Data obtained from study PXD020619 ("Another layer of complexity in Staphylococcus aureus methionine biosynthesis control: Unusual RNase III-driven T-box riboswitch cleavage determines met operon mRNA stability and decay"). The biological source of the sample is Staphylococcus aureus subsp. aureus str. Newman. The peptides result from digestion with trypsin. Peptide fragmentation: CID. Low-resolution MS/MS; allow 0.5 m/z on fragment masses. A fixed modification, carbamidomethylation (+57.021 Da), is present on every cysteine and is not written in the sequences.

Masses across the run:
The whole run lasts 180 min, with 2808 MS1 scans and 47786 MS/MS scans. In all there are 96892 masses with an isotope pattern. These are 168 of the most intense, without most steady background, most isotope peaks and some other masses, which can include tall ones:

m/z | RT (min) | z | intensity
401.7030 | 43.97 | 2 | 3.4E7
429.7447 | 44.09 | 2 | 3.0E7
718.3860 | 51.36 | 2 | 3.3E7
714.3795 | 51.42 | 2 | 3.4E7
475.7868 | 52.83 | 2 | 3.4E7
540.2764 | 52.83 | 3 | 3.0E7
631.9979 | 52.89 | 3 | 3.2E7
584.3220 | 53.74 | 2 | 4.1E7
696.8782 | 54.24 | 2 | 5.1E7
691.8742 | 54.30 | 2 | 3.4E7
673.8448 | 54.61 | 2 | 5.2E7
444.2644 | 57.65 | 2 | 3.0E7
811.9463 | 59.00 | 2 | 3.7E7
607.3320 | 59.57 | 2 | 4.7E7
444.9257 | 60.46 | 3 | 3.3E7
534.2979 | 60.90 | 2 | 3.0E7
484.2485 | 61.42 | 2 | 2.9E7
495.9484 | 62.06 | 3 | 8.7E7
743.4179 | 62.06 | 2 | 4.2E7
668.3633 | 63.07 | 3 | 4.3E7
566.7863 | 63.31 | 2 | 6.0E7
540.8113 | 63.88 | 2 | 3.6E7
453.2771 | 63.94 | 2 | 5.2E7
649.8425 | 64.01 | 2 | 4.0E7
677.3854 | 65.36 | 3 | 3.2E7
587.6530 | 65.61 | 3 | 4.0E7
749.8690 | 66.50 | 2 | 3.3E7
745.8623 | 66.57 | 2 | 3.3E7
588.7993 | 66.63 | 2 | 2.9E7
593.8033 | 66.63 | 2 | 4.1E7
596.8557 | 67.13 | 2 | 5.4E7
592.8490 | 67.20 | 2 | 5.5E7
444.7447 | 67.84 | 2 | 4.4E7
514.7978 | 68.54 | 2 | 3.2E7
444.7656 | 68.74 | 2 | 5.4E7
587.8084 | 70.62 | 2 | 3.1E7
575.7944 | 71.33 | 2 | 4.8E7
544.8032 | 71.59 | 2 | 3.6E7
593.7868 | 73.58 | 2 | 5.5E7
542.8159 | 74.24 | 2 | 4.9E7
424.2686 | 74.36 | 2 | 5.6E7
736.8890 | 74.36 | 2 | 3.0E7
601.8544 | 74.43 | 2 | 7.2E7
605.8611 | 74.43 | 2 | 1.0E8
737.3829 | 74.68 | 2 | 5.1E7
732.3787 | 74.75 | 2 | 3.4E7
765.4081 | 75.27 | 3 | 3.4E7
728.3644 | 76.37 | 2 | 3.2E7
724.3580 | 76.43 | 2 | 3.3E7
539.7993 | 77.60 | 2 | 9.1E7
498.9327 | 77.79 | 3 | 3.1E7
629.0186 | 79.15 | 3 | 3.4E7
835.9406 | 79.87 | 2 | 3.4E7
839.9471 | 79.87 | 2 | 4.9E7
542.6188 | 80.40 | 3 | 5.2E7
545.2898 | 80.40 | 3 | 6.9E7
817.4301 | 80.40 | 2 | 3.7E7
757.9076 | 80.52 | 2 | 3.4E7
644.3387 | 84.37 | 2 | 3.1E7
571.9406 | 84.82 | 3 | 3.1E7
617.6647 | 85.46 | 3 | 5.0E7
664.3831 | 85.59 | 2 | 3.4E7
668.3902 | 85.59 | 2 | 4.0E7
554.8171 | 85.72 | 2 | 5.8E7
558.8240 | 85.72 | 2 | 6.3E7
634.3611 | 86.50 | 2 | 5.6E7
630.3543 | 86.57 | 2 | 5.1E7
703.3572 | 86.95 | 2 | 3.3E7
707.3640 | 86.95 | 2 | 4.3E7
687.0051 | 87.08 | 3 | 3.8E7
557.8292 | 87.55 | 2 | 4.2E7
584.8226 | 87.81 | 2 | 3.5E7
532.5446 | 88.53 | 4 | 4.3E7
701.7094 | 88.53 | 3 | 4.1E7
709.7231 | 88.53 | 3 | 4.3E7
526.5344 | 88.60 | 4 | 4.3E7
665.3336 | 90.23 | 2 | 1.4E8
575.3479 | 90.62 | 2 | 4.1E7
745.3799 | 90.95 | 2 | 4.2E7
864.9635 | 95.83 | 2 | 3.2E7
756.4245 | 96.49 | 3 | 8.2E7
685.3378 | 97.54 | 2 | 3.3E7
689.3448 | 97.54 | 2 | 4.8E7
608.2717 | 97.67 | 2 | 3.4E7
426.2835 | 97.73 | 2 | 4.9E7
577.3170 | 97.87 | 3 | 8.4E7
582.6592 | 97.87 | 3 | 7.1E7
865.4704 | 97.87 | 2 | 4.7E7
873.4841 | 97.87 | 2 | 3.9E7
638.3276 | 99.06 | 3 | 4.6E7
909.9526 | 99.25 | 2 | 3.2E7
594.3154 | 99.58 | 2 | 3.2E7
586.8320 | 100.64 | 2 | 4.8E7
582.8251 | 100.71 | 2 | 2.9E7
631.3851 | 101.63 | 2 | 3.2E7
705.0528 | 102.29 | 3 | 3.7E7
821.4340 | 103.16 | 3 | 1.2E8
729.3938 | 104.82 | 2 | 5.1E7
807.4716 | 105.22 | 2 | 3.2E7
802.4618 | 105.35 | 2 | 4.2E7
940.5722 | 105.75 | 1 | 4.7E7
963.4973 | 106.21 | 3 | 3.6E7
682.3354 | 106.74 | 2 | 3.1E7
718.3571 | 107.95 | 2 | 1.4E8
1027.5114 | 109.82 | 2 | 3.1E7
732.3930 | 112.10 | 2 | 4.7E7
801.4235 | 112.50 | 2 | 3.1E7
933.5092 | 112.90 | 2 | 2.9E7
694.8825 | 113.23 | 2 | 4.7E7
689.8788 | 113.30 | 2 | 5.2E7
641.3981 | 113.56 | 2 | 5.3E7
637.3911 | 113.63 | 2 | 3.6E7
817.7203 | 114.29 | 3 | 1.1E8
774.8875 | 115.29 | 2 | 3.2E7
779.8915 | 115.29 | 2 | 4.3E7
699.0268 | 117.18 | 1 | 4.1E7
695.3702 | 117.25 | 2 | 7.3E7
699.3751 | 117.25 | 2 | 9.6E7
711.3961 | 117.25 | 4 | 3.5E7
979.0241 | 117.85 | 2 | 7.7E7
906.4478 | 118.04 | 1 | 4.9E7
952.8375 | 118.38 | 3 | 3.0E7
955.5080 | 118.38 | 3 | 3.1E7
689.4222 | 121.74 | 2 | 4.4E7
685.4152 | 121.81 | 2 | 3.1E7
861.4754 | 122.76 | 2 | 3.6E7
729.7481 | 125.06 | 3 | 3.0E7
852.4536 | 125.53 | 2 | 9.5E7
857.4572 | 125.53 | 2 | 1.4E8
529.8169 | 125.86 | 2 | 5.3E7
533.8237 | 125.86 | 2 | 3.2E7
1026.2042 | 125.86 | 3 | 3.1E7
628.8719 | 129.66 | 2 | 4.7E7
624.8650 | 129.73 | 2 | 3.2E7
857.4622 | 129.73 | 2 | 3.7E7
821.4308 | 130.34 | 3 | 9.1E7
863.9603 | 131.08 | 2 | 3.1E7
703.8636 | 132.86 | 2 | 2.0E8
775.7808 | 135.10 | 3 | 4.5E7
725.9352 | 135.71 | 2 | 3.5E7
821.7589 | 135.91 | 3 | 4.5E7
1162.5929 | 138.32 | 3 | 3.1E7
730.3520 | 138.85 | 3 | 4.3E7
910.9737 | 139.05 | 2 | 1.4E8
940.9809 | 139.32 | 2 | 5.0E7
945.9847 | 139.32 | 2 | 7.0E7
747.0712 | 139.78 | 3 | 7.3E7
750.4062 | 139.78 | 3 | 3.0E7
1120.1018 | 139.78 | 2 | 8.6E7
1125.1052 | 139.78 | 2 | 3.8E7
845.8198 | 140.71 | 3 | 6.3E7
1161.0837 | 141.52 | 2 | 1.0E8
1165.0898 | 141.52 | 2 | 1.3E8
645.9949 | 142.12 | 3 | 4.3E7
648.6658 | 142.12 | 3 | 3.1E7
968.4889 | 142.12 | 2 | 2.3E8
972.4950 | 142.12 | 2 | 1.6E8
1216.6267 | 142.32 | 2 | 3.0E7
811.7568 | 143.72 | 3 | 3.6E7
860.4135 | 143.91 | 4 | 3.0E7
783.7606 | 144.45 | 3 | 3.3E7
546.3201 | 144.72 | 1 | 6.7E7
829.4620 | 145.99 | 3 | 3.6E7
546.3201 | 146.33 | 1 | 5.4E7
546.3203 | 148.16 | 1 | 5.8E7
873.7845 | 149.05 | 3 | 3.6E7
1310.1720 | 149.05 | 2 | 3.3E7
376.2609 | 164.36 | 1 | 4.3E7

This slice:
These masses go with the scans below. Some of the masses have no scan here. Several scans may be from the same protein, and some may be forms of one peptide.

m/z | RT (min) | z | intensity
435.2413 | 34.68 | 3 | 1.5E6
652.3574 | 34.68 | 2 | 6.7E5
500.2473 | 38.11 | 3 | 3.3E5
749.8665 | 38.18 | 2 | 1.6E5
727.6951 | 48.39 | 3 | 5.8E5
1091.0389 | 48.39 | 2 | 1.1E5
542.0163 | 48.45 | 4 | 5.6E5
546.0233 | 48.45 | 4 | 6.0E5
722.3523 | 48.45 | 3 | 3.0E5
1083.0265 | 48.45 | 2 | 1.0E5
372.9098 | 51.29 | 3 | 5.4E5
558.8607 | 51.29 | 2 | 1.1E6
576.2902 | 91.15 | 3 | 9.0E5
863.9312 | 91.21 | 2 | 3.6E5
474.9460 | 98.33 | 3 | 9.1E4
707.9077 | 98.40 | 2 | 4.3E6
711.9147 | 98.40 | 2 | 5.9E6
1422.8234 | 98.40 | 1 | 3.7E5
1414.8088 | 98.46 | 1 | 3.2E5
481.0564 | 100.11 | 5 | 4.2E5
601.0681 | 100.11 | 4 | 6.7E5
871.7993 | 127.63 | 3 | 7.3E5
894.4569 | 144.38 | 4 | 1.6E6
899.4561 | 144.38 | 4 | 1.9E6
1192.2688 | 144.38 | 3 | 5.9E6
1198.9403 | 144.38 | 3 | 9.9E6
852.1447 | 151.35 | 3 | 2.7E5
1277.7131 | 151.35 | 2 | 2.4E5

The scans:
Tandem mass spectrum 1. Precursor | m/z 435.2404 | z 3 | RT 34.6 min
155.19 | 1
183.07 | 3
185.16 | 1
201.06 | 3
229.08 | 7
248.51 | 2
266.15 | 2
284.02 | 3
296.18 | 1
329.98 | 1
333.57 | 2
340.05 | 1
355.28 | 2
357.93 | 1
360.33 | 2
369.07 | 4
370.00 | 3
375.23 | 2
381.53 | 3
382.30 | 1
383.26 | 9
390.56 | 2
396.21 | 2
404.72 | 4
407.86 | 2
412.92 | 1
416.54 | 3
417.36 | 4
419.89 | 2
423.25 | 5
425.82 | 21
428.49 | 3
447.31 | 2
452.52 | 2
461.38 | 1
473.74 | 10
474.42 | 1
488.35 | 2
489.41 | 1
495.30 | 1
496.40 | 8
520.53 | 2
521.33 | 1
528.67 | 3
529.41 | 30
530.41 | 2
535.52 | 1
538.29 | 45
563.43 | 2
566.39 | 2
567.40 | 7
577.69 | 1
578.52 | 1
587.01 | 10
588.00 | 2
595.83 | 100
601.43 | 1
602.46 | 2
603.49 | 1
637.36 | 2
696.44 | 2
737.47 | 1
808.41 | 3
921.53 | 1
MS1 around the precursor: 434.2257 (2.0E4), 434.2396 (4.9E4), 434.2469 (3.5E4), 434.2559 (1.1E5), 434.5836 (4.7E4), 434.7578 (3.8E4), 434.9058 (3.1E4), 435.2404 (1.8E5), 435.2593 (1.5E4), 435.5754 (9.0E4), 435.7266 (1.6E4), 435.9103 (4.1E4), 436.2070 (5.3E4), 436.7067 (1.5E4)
Assigned peaks: {"201.06": "a2", "229.08": "b2", "360.33": "b6-H2O^2", "383.26": "y3", "404.72": "b7^2", "407.86": "y7-H2O^2", "473.74": "y8^2", "496.40": "y4", "529.41": "y9-H2O^2", "538.29": "y9^2", "567.40": "y5", "587.01": "y10-H2O^2", "595.83": "y10^2", "696.44": "y6", "808.41": "b7"}
Best match: LDENK(+8.01)EALVEK(+8.01)
Estimated confidence: 99%
Lower-ranked matches: none in contention

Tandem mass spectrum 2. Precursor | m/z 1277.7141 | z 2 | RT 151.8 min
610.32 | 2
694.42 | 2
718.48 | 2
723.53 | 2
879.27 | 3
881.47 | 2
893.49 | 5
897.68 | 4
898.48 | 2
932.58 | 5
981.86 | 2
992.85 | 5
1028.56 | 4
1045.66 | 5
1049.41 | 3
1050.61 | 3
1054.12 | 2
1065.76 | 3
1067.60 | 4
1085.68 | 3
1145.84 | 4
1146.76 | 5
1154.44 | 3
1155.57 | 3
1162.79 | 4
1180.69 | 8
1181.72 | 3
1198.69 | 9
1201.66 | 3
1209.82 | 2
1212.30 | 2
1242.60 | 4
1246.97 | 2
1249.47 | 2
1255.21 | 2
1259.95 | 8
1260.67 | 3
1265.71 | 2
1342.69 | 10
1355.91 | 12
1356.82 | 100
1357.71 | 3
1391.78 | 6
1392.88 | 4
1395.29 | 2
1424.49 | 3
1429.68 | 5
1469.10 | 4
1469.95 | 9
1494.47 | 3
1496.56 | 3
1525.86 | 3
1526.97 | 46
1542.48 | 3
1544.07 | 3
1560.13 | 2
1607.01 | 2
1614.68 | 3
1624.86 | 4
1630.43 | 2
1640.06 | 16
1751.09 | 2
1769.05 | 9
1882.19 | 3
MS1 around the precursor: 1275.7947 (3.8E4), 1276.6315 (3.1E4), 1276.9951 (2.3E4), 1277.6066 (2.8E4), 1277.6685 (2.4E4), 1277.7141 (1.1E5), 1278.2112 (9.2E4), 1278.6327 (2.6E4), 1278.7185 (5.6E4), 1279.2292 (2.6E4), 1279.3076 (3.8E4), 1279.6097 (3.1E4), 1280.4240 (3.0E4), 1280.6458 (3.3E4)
Assigned peaks: {"718.48": "y6", "932.58": "y8", "1028.56": "b9", "1045.66": "y9", "1067.60": "b10-H2O", "1085.68": "b10", "1146.76": "y10", "1180.69": "b11-H2O", "1198.69": "b11", "1259.95": "y11", "1356.82": "y12", "1357.71": "y12 isotope", "1391.78": "b13-NH3", "1392.88": "b13-NH3 isotope", "1469.95": "y13", "1526.97": "y14", "1640.06": "y15", "1751.09": "y16-H2O", "1769.05": "y16", "1882.19": "y17"}
Best match: WTSINALELGIPLTIITESVFAR(+10.01)
Estimated confidence: 99%
Lower-ranked matches: none in contention

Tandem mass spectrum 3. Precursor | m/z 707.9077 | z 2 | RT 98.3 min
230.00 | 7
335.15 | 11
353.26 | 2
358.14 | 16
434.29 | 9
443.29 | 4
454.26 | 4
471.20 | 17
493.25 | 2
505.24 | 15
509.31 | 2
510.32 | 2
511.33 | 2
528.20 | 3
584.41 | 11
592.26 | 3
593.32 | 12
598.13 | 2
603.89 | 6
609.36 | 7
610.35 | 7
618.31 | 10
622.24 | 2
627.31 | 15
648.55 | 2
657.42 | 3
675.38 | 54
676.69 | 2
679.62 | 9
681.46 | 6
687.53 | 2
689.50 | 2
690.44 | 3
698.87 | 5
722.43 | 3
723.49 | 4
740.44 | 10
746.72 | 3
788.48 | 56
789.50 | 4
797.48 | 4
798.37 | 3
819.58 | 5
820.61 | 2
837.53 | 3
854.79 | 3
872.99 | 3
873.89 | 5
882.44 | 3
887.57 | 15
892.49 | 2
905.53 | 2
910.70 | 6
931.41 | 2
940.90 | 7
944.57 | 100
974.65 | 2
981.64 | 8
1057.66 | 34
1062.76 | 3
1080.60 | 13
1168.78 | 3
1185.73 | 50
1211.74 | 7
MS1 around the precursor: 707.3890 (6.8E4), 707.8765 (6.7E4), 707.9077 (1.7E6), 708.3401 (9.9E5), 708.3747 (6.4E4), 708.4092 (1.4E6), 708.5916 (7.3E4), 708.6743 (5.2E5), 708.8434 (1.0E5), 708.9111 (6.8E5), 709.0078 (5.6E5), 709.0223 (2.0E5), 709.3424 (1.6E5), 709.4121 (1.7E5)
Assigned peaks: {"230.00": "b2", "335.15": "y3", "358.14": "b3", "434.29": "y4", "443.29": "a4", "454.26": "b4-NH3", "471.20": "b4", "505.24": "y5", "511.33": "b5-NH3", "528.20": "b5", "593.32": "y12^2", "609.36": "b6-H2O", "610.35": "b6-NH3", "618.31": "y6", "627.31": "b6", "675.38": "y7", "698.87": "parent-H2O^2", "722.43": "b7-H2O", "723.49": "b7-NH3", "740.44": "b7", "788.48": "y8", "789.50": "y8 isotope", "797.48": "b8", "887.57": "y9", "892.49": "b9-H2O", "944.57": "y10", "981.64": "b10", "1057.66": "y11", "1080.60": "b11", "1168.78": "y12-NH3", "1185.73": "y12", "1211.74": "b12"}
Best match: TQQIGVIGLAVMGK
Estimated confidence: 99%
Lower-ranked matches: none in contention

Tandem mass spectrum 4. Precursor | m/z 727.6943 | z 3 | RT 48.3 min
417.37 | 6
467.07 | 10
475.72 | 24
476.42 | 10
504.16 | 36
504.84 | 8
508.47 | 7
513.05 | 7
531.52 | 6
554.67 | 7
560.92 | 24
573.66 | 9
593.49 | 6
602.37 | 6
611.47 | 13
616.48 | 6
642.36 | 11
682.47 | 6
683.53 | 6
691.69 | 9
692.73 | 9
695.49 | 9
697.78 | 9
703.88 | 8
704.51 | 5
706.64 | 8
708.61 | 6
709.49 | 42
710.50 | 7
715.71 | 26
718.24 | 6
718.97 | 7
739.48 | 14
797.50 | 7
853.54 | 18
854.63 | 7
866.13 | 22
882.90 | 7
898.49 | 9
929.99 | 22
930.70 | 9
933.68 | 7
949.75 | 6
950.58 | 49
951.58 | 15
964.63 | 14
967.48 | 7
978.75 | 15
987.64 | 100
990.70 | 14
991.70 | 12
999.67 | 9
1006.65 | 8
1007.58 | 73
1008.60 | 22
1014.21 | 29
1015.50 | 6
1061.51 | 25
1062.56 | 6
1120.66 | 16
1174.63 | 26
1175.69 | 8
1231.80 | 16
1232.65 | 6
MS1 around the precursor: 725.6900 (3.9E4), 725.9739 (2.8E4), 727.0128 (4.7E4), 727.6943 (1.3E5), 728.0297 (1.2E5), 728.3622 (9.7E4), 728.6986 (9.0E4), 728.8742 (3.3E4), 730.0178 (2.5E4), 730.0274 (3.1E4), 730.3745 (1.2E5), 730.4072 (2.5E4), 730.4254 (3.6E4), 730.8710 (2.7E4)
Assigned peaks: {"417.37": "y3", "504.16": "y10^2", "531.52": "b10^2", "560.92": "y11^2", "593.49": "y5-H2O", "611.47": "y5", "616.48": "b12^2", "642.36": "y12^2", "682.47": "y6", "739.48": "y7", "797.50": "b8", "853.54": "y8", "854.63": "y8 isotope", "866.13": "y16^2", "882.90": "b18^2", "898.49": "b9", "929.99": "y18^2", "950.58": "y9", "951.58": "y9 isotope", "964.63": "b19^2", "987.64": "y19^2", "1007.58": "y10", "1008.60": "y10 isotope", "1014.21": "b20^2", "1061.51": "b10", "1062.56": "b10 isotope", "1120.66": "y11", "1174.63": "b11", "1175.69": "b11 isotope", "1231.80": "b12", "1232.65": "b12 isotope"}
Best match: AK(+8.01)DGASCVTYIGPNGAGHYVK(+8.01)
Estimated confidence: 99%
Lower-ranked matches: none in contention

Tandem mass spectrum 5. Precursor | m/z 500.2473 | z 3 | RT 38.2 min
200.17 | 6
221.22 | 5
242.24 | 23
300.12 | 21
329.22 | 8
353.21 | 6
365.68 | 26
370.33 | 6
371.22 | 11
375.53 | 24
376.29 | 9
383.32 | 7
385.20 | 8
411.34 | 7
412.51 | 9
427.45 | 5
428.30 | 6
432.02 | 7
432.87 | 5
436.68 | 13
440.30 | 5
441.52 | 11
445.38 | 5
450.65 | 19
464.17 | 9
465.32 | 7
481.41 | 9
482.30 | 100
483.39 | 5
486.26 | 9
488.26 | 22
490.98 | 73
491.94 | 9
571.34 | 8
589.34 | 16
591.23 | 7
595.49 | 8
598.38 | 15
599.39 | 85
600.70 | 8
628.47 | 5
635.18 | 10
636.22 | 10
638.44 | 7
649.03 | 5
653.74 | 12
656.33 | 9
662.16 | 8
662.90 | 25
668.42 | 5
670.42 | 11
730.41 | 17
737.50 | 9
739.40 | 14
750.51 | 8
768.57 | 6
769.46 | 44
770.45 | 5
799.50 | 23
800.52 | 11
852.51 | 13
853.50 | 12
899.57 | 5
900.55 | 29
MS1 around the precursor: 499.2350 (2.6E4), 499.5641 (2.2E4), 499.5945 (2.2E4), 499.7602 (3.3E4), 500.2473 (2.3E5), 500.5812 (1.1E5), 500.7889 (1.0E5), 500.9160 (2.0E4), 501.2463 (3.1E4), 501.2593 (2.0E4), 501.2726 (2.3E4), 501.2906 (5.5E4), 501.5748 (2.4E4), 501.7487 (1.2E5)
Assigned peaks: {"242.24": "y2", "353.21": "y3-H2O", "365.68": "y6^2", "371.22": "y3", "385.20": "b7^2", "440.30": "b4", "450.65": "b8^2", "482.30": "y4-H2O", "483.39": "y4-H2O isotope", "598.38": "y10^2", "599.39": "y5", "638.44": "b6-H2O", "656.33": "b6", "662.90": "y11^2", "730.41": "y6", "769.46": "b7", "770.45": "b7 isotope", "900.55": "b8"}
Best match: SSEK(+8.01)TDLMVEESK(+8.01)
Estimated confidence: 99%
Lower-ranked matches: none in contention

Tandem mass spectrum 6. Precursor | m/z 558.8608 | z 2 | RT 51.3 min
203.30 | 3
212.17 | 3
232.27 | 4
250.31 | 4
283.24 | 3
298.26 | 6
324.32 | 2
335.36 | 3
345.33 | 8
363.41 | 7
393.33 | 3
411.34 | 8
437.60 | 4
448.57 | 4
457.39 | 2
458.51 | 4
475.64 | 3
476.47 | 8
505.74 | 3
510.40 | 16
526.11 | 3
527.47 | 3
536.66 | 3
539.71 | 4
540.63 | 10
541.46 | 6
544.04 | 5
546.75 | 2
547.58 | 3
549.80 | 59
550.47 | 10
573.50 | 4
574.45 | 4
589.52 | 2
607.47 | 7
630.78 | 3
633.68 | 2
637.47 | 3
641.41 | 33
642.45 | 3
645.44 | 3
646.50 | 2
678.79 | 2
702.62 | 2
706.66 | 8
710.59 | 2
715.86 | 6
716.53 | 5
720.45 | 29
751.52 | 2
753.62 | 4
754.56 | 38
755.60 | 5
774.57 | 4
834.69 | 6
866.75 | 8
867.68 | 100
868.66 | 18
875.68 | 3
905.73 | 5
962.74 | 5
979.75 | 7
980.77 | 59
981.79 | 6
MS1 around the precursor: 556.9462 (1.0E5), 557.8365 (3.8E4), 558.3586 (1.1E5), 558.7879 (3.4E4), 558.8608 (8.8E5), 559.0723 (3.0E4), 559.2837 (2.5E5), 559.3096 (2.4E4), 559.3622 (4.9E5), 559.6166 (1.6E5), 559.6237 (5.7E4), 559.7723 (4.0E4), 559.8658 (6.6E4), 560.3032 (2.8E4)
Assigned peaks: {"212.17": "y2", "232.27": "b2-H2O", "250.31": "b2", "283.24": "y3", "335.36": "a3", "363.41": "b3", "393.33": "y4-H2O", "411.34": "y4", "448.57": "a4", "458.51": "b4-H2O", "476.47": "b4", "510.40": "y5", "549.80": "parent-H2O^2", "589.52": "b5-H2O", "607.47": "b5", "641.41": "y6", "642.45": "y6 isotope", "706.66": "b6", "754.56": "y7", "755.60": "y7 isotope", "834.69": "b7", "867.68": "y8", "868.66": "y8 isotope", "905.73": "b8", "962.74": "b9", "980.77": "y9", "981.79": "y9 isotope"}
Best match: K(+8.01)ILLMVQAGK(+8.01)
Estimated confidence: 99%
Lower-ranked matches: none in contention

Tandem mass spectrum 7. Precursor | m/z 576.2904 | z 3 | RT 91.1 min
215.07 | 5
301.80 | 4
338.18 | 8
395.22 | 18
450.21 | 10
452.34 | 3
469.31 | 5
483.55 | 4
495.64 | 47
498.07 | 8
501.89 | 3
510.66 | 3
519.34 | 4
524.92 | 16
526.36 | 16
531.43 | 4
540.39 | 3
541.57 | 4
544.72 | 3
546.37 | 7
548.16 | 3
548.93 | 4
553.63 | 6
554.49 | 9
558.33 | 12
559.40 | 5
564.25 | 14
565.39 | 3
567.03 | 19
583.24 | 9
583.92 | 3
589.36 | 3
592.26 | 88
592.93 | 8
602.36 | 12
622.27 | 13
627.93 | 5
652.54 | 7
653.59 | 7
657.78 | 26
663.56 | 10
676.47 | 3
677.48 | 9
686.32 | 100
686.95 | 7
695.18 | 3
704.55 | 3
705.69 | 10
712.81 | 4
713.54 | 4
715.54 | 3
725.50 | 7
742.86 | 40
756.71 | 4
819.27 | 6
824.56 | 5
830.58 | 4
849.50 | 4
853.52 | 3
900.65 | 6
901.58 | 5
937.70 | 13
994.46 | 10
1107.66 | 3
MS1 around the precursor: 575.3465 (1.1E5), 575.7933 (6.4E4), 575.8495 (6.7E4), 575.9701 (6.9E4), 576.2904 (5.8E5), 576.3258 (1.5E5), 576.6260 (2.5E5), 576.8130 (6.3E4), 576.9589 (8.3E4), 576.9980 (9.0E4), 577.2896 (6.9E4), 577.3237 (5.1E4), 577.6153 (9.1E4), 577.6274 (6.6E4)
Assigned peaks: {"215.07": "a2", "338.18": "b3-H2O", "395.22": "b4-H2O or y10^3", "495.64": "y13^3", "526.36": "b5-H2O", "531.43": "y4", "548.93": "y9^2", "554.49": "b10-H2O^2", "583.24": "y10-H2O^2", "592.26": "y10^2", "602.36": "y5", "657.78": "y11^2", "677.48": "y12-H2O^2", "686.32": "y12^2", "713.54": "b13^2", "715.54": "y6", "742.86": "y13^2", "830.58": "y7", "994.46": "b9-H2O"}
Best match: ELLGMSHEDIAQTFK(+8.01)
Estimated confidence: 99%
Lower-ranked matches: none in contention

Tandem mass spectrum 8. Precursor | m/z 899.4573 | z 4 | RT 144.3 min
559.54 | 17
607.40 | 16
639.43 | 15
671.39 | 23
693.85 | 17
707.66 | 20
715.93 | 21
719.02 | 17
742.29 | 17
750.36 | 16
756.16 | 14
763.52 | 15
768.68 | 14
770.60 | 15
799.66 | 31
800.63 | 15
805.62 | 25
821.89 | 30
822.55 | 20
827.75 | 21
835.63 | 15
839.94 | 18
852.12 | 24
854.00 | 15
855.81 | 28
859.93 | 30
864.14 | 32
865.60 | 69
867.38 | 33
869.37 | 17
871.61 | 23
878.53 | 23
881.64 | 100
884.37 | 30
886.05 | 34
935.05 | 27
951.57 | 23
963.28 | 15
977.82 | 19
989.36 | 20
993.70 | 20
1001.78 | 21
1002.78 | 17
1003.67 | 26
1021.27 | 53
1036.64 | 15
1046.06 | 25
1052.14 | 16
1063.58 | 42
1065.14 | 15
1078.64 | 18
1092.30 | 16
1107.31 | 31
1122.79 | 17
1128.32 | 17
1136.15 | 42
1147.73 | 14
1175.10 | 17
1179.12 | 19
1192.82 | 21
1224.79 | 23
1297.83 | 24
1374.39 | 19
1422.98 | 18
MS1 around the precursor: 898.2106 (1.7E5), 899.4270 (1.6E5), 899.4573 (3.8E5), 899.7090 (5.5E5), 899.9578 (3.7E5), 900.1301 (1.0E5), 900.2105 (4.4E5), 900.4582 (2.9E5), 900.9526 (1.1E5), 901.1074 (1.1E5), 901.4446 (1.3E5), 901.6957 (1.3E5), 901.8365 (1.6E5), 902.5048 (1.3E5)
Assigned peaks: {"864.14": "b17^2", "865.60": "y23^3", "878.53": "y15^2", "1021.27": "y18^2", "1078.64": "y19^2", "1136.15": "y20^2", "1192.82": "y21^2", "1297.83": "y23^2"}
Best match: ATDATIDSLLPLLDDGDILIDGGNTNYQDTIR(+10.01)R(+10.01)
Estimated confidence: 90%
Lower-ranked matches: none in contention

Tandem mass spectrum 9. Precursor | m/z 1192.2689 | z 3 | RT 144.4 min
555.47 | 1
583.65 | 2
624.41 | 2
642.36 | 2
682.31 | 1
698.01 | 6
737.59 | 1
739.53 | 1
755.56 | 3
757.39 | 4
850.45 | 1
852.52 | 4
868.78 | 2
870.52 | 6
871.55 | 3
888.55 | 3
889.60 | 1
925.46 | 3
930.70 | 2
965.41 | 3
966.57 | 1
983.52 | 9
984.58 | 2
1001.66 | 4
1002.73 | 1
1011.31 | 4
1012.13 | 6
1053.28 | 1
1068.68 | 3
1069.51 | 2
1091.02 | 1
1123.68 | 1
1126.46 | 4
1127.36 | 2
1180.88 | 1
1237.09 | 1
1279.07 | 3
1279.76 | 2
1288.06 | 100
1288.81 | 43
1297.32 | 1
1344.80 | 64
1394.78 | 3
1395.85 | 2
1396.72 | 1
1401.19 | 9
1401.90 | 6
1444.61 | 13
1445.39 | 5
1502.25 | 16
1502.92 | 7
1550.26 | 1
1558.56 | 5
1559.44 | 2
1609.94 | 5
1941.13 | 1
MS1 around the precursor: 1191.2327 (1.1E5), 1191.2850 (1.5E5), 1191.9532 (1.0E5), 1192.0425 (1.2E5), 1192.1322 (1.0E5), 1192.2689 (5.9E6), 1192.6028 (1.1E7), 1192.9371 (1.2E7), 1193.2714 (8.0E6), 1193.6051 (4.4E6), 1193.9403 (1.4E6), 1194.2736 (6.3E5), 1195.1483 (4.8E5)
Relative to scan 8, the neutral mass is about 20.02 Da lighter. Moved by the same mass, divided by the ion's charge: that scan's y18^2 to 1011.31, y19^2 to 1068.68, y20^2 to 1126.46, y23^2 to 1288.06.
Assigned peaks: {"698.01": "y12^2", "755.56": "y13^2", "757.39": "b8-H2O", "870.52": "b9-H2O", "871.55": "b9-H2O isotope", "888.55": "b9", "889.60": "b9 isotope", "925.46": "y16^2", "983.52": "b10-H2O", "984.58": "b10-H2O isotope", "1001.66": "b10", "1002.73": "b10 isotope", "1011.31": "y18^2", "1068.68": "y19^2", "1126.46": "y20^2", "1288.06": "y23^2", "1394.78": "y12", "1395.85": "y12 isotope", "1401.19": "y25^2", "1444.61": "y26^2", "1502.25": "y27^2", "1558.56": "y28^2"}
Best match: ATDATIDSLLPLLDDGDILIDGGNTNYQDTIRR
Estimated confidence: 90%
Lower-ranked matches: none in contention

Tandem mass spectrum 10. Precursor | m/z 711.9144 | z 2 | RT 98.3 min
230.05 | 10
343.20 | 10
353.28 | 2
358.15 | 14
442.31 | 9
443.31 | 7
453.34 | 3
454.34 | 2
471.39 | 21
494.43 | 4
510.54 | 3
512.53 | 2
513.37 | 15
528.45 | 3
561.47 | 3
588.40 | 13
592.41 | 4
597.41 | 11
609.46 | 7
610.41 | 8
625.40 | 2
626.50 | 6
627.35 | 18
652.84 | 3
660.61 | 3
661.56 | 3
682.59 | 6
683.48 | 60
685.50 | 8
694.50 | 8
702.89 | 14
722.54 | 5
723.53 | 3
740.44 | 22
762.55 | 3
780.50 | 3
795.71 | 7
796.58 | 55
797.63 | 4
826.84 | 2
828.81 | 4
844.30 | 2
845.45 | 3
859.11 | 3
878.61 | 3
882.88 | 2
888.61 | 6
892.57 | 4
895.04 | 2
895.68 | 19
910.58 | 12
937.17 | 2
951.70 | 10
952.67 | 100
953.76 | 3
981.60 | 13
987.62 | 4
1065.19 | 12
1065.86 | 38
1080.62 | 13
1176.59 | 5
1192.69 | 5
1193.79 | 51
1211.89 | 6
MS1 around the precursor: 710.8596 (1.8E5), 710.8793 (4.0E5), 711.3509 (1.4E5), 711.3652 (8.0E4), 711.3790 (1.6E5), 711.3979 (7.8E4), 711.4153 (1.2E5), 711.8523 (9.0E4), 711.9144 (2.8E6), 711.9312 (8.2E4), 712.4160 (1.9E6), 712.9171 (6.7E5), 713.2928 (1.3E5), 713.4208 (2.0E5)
Compared with scan 3, the neutral mass is about 8.01 Da heavier. Recurring here: scan 3's b2, b3, b4, b5, b6, b7, b10 and b11. Shifted by that mass: that scan's y3 to 343.20, y4 to 442.31, y5 to 513.37, y6 to 626.50, y7 to 683.48.
Assigned peaks: {"230.05": "b2", "343.20": "y3", "358.15": "b3", "442.31": "y4", "453.34": "b4-H2O", "471.39": "b4", "513.37": "y5", "528.45": "b5", "597.41": "y12^2", "610.41": "b6-NH3", "626.50": "y6", "627.35": "b6", "661.56": "y13^2", "683.48": "y7", "702.89": "parent-H2O^2", "722.54": "b7-H2O", "740.44": "b7", "780.50": "b8-NH3", "796.58": "y8", "878.61": "y9-NH3", "892.57": "b9-H2O", "895.68": "y9", "910.58": "b9", "952.67": "y10", "953.76": "y10 isotope", "981.60": "b10", "1065.86": "y11", "1080.62": "b11", "1193.79": "y12"}
Best match: TQQIGVIGLAVMGK(+8.01)
Estimated confidence: 99%
Lower-ranked matches: none in contention

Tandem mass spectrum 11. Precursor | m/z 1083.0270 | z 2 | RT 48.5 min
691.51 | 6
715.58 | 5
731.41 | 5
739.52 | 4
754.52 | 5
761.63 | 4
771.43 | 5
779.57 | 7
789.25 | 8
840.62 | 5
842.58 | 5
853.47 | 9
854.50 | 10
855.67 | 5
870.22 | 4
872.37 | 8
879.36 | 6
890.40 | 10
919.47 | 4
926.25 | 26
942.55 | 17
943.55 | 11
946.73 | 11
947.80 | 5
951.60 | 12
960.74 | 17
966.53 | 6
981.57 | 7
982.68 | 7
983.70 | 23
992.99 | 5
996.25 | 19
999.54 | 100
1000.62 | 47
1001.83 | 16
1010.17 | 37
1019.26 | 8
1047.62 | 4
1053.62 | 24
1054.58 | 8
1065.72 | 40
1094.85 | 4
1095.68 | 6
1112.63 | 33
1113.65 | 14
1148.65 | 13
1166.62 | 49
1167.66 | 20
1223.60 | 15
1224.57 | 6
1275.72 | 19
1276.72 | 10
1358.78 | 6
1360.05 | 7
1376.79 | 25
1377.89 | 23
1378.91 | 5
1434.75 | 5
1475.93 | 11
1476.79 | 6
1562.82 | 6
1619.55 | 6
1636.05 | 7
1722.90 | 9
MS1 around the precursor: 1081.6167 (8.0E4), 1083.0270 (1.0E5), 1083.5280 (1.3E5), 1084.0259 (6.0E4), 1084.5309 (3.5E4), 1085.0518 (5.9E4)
Assigned peaks: {"731.41": "y7", "771.43": "b8-H2O", "872.37": "b9-H2O", "890.40": "b9", "926.25": "y18^2", "942.55": "y9", "943.55": "y9 isotope", "960.74": "b19^2", "981.57": "y10-H2O", "983.70": "y19^2", "999.54": "y10", "1000.62": "y10 isotope", "1010.17": "b20^2", "1047.62": "y20^2", "1053.62": "b10", "1054.58": "b10 isotope", "1095.68": "y11-NH3", "1112.63": "y11", "1113.65": "y11 isotope", "1148.65": "b11-H2O", "1166.62": "b11", "1167.66": "b11 isotope", "1223.60": "b12", "1224.57": "b12 isotope", "1275.72": "y12", "1276.72": "y12 isotope", "1358.78": "y13-H2O", "1376.79": "y13", "1377.89": "y13 isotope", "1434.75": "b14", "1475.93": "y14", "1476.79": "y14 isotope", "1562.82": "b16", "1722.90": "y16"}
Best match: AKDGASCVTYIGPNGAGHYVK
Estimated confidence: 99%
Lower-ranked matches: none in contention

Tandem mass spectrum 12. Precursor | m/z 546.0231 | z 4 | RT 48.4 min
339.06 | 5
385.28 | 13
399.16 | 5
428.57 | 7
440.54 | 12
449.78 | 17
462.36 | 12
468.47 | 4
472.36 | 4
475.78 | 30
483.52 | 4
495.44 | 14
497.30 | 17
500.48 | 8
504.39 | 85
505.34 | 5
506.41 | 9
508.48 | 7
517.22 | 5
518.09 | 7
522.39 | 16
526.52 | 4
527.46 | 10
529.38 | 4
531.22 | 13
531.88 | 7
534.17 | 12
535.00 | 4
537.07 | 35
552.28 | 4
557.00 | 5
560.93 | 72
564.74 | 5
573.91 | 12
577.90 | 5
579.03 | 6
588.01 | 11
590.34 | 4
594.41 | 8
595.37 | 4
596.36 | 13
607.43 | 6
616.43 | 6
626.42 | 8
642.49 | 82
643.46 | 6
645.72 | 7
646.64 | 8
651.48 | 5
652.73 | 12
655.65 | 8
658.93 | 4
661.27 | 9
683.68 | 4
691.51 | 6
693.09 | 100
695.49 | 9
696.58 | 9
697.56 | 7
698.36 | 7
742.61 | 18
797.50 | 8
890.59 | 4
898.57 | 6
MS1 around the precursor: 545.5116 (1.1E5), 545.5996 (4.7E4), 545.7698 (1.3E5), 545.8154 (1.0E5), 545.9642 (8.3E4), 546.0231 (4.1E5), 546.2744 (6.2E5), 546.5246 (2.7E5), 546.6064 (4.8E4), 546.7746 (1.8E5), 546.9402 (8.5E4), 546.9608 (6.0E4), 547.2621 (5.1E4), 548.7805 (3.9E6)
Same neutral mass as scan 4, at another charge and at about the same time. The peaks in common include that scan's b8, b10^2, b12^2, y10^2, y11^2 and y12^2.
Assigned peaks: {"449.78": "b9^2", "462.36": "y13^3", "475.78": "y9^2", "495.44": "y14^3 or y10-H2O^2", "504.39": "y10^2", "522.39": "b10-H2O^2", "531.22": "b10^2", "560.93": "y11^2", "588.01": "b11^2", "594.41": "y5-NH3", "595.37": "y5-NH3 isotope", "616.43": "b12^2", "642.49": "y12^2", "693.09": "y13^2", "698.36": "b7", "742.61": "y14^2", "797.50": "b8"}
Best match: AK(+8.01)DGASCVTYIGPNGAGHYVK(+8.01)
Estimated confidence: 90%
Lower-ranked matches: none in contention

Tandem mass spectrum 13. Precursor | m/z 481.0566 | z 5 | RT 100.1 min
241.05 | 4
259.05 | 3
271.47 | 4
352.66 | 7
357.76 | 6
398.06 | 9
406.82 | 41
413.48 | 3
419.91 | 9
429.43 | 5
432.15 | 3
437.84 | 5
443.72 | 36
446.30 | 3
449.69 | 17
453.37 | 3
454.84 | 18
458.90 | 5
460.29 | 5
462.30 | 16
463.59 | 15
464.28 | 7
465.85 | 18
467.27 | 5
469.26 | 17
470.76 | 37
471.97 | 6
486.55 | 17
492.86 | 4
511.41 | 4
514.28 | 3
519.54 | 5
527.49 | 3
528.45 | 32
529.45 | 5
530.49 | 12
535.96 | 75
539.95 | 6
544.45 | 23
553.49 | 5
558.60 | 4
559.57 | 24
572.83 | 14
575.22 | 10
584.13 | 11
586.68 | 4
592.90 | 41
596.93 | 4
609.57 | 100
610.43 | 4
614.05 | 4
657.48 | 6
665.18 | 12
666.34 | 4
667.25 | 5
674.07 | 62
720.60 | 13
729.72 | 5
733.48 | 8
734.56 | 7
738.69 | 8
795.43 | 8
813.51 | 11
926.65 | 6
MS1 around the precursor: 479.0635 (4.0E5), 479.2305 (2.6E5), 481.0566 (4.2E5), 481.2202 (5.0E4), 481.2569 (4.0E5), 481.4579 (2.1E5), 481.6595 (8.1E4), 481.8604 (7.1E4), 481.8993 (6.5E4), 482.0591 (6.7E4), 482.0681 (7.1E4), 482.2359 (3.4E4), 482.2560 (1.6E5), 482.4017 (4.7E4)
Assigned peaks: {"406.82": "y10^3", "449.69": "y11^3", "462.30": "b4", "486.55": "y8^2", "511.41": "y4-NH3", "528.45": "y4", "529.45": "y4 isotope", "530.49": "y13^3", "535.96": "y9^2", "559.57": "y14^3", "584.13": "b10-H2O^2", "592.90": "b10^2", "609.57": "y10^2", "657.48": "y5", "665.18": "y11-H2O^2", "674.07": "y11^2", "738.69": "y12^2", "813.51": "b7", "926.65": "b8"}
Best match: NIHPTYSLEEFVNSLEKPRK
Estimated confidence: 99%
Lower-ranked matches: none in contention

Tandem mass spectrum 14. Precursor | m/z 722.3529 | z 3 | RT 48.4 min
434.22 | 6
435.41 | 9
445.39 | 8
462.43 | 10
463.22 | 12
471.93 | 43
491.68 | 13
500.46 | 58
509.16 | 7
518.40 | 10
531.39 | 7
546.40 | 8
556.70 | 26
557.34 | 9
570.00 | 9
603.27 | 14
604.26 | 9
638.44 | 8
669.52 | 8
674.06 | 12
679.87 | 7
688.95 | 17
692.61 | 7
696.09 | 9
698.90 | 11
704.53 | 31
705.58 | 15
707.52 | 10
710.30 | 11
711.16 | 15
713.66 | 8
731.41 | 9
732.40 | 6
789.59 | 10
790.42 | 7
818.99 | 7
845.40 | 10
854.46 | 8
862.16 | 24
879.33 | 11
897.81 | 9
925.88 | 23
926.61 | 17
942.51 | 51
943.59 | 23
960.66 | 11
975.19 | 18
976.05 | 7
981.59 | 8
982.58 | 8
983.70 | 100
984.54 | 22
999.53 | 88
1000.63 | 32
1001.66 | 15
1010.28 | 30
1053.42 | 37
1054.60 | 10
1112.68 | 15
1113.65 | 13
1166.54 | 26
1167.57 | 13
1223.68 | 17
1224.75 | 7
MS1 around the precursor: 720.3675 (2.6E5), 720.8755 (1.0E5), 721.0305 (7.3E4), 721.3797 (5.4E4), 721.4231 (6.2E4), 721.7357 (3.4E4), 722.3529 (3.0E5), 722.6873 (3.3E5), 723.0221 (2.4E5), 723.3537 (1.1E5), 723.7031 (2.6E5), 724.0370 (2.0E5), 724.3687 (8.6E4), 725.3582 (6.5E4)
The same neutral mass as scan 11, at another charge and at about the same time. The peaks in common include that scan's b19^2, b20^2, y7, y9, y10, y11, y18^2 and y19^2.
Assigned peaks: {"471.93": "y9^2", "500.46": "y10^2", "518.40": "b10-H2O^2", "546.40": "y4", "556.70": "y11^2", "603.27": "y5", "638.44": "y12^2", "679.87": "y13-H2O^2", "688.95": "y13^2", "698.90": "y20^3", "731.41": "y7", "845.40": "y8", "862.16": "y16^2", "879.33": "b18^2", "897.81": "y17^2", "925.88": "y18^2", "942.51": "y9", "943.59": "y9 isotope", "960.66": "b19^2", "983.70": "y19^2", "999.53": "y10", "1000.63": "y10 isotope", "1010.28": "b20^2", "1053.42": "b10", "1054.60": "b10 isotope", "1112.68": "y11", "1113.65": "y11 isotope", "1166.54": "b11", "1167.57": "b11 isotope", "1223.68": "b12", "1224.75": "b12 isotope"}
Best match: AKDGASCVTYIGPNGAGHYVK
Estimated confidence: 99%
Lower-ranked matches: none in contention

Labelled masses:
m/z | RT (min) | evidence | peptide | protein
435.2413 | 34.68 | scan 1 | LDENK(+8.01)EALVEK(+8.01) | gnd
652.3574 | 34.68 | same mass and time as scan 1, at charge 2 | LDENK(+8.01)EALVEK(+8.01) | gnd
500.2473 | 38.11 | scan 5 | SSEK(+8.01)TDLMVEESK(+8.01) | gnd
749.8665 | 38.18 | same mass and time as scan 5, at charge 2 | SSEK(+8.01)TDLMVEESK(+8.01) | gnd
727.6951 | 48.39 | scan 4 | AK(+8.01)DGASCVTYIGPNGAGHYVK(+8.01) | gnd
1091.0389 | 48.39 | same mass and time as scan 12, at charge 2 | AK(+8.01)DGASCVTYIGPNGAGHYVK(+8.01) | gnd
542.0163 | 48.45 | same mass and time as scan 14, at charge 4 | AKDGASCVTYIGPNGAGHYVK | gnd
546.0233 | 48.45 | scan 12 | AK(+8.01)DGASCVTYIGPNGAGHYVK(+8.01) | gnd
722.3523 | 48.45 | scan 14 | AKDGASCVTYIGPNGAGHYVK | gnd
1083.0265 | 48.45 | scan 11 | AKDGASCVTYIGPNGAGHYVK | gnd
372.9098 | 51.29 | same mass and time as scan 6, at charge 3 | K(+8.01)ILLMVQAGK(+8.01) | gnd
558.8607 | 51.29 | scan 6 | K(+8.01)ILLMVQAGK(+8.01) | gnd
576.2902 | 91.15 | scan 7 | ELLGMSHEDIAQTFK(+8.01) | gnd
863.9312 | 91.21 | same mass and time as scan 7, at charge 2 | ELLGMSHEDIAQTFK(+8.01) | gnd
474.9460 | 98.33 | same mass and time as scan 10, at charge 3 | TQQIGVIGLAVMGK(+8.01) | gnd
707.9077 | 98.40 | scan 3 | TQQIGVIGLAVMGK | gnd
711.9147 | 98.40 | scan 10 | TQQIGVIGLAVMGK(+8.01) | gnd
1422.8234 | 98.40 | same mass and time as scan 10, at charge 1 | TQQIGVIGLAVMGK(+8.01) | gnd
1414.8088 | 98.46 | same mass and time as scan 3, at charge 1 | TQQIGVIGLAVMGK | gnd
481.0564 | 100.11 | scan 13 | NIHPTYSLEEFVNSLEKPRK | gnd
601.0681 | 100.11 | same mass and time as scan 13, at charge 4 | NIHPTYSLEEFVNSLEKPRK | gnd
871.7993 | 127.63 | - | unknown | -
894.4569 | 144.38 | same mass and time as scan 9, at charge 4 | ATDATIDSLLPLLDDGDILIDGGNTNYQDTIRR | gnd
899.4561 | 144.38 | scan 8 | ATDATIDSLLPLLDDGDILIDGGNTNYQDTIR(+10.01)R(+10.01) | gnd
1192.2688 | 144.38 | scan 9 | ATDATIDSLLPLLDDGDILIDGGNTNYQDTIRR | gnd
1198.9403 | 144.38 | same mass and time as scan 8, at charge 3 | ATDATIDSLLPLLDDGDILIDGGNTNYQDTIR(+10.01)R(+10.01) | gnd
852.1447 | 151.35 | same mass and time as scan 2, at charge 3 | WTSINALELGIPLTIITESVFAR(+10.01) | gnd
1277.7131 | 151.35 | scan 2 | WTSINALELGIPLTIITESVFAR(+10.01) | gnd

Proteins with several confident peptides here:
- Scans 1, 2, 3, 4, 5, 6, 7, 8, 9, 10, 11, 12, 13 and 14: 9 peptides of 6-phosphogluconate dehydrogenase, decarboxylating (gnd, P63334). These scans cover residues 2-15, 34-46, 49-110, 162-182, 205-219, 241-251 and 264-286 of its 468 residues.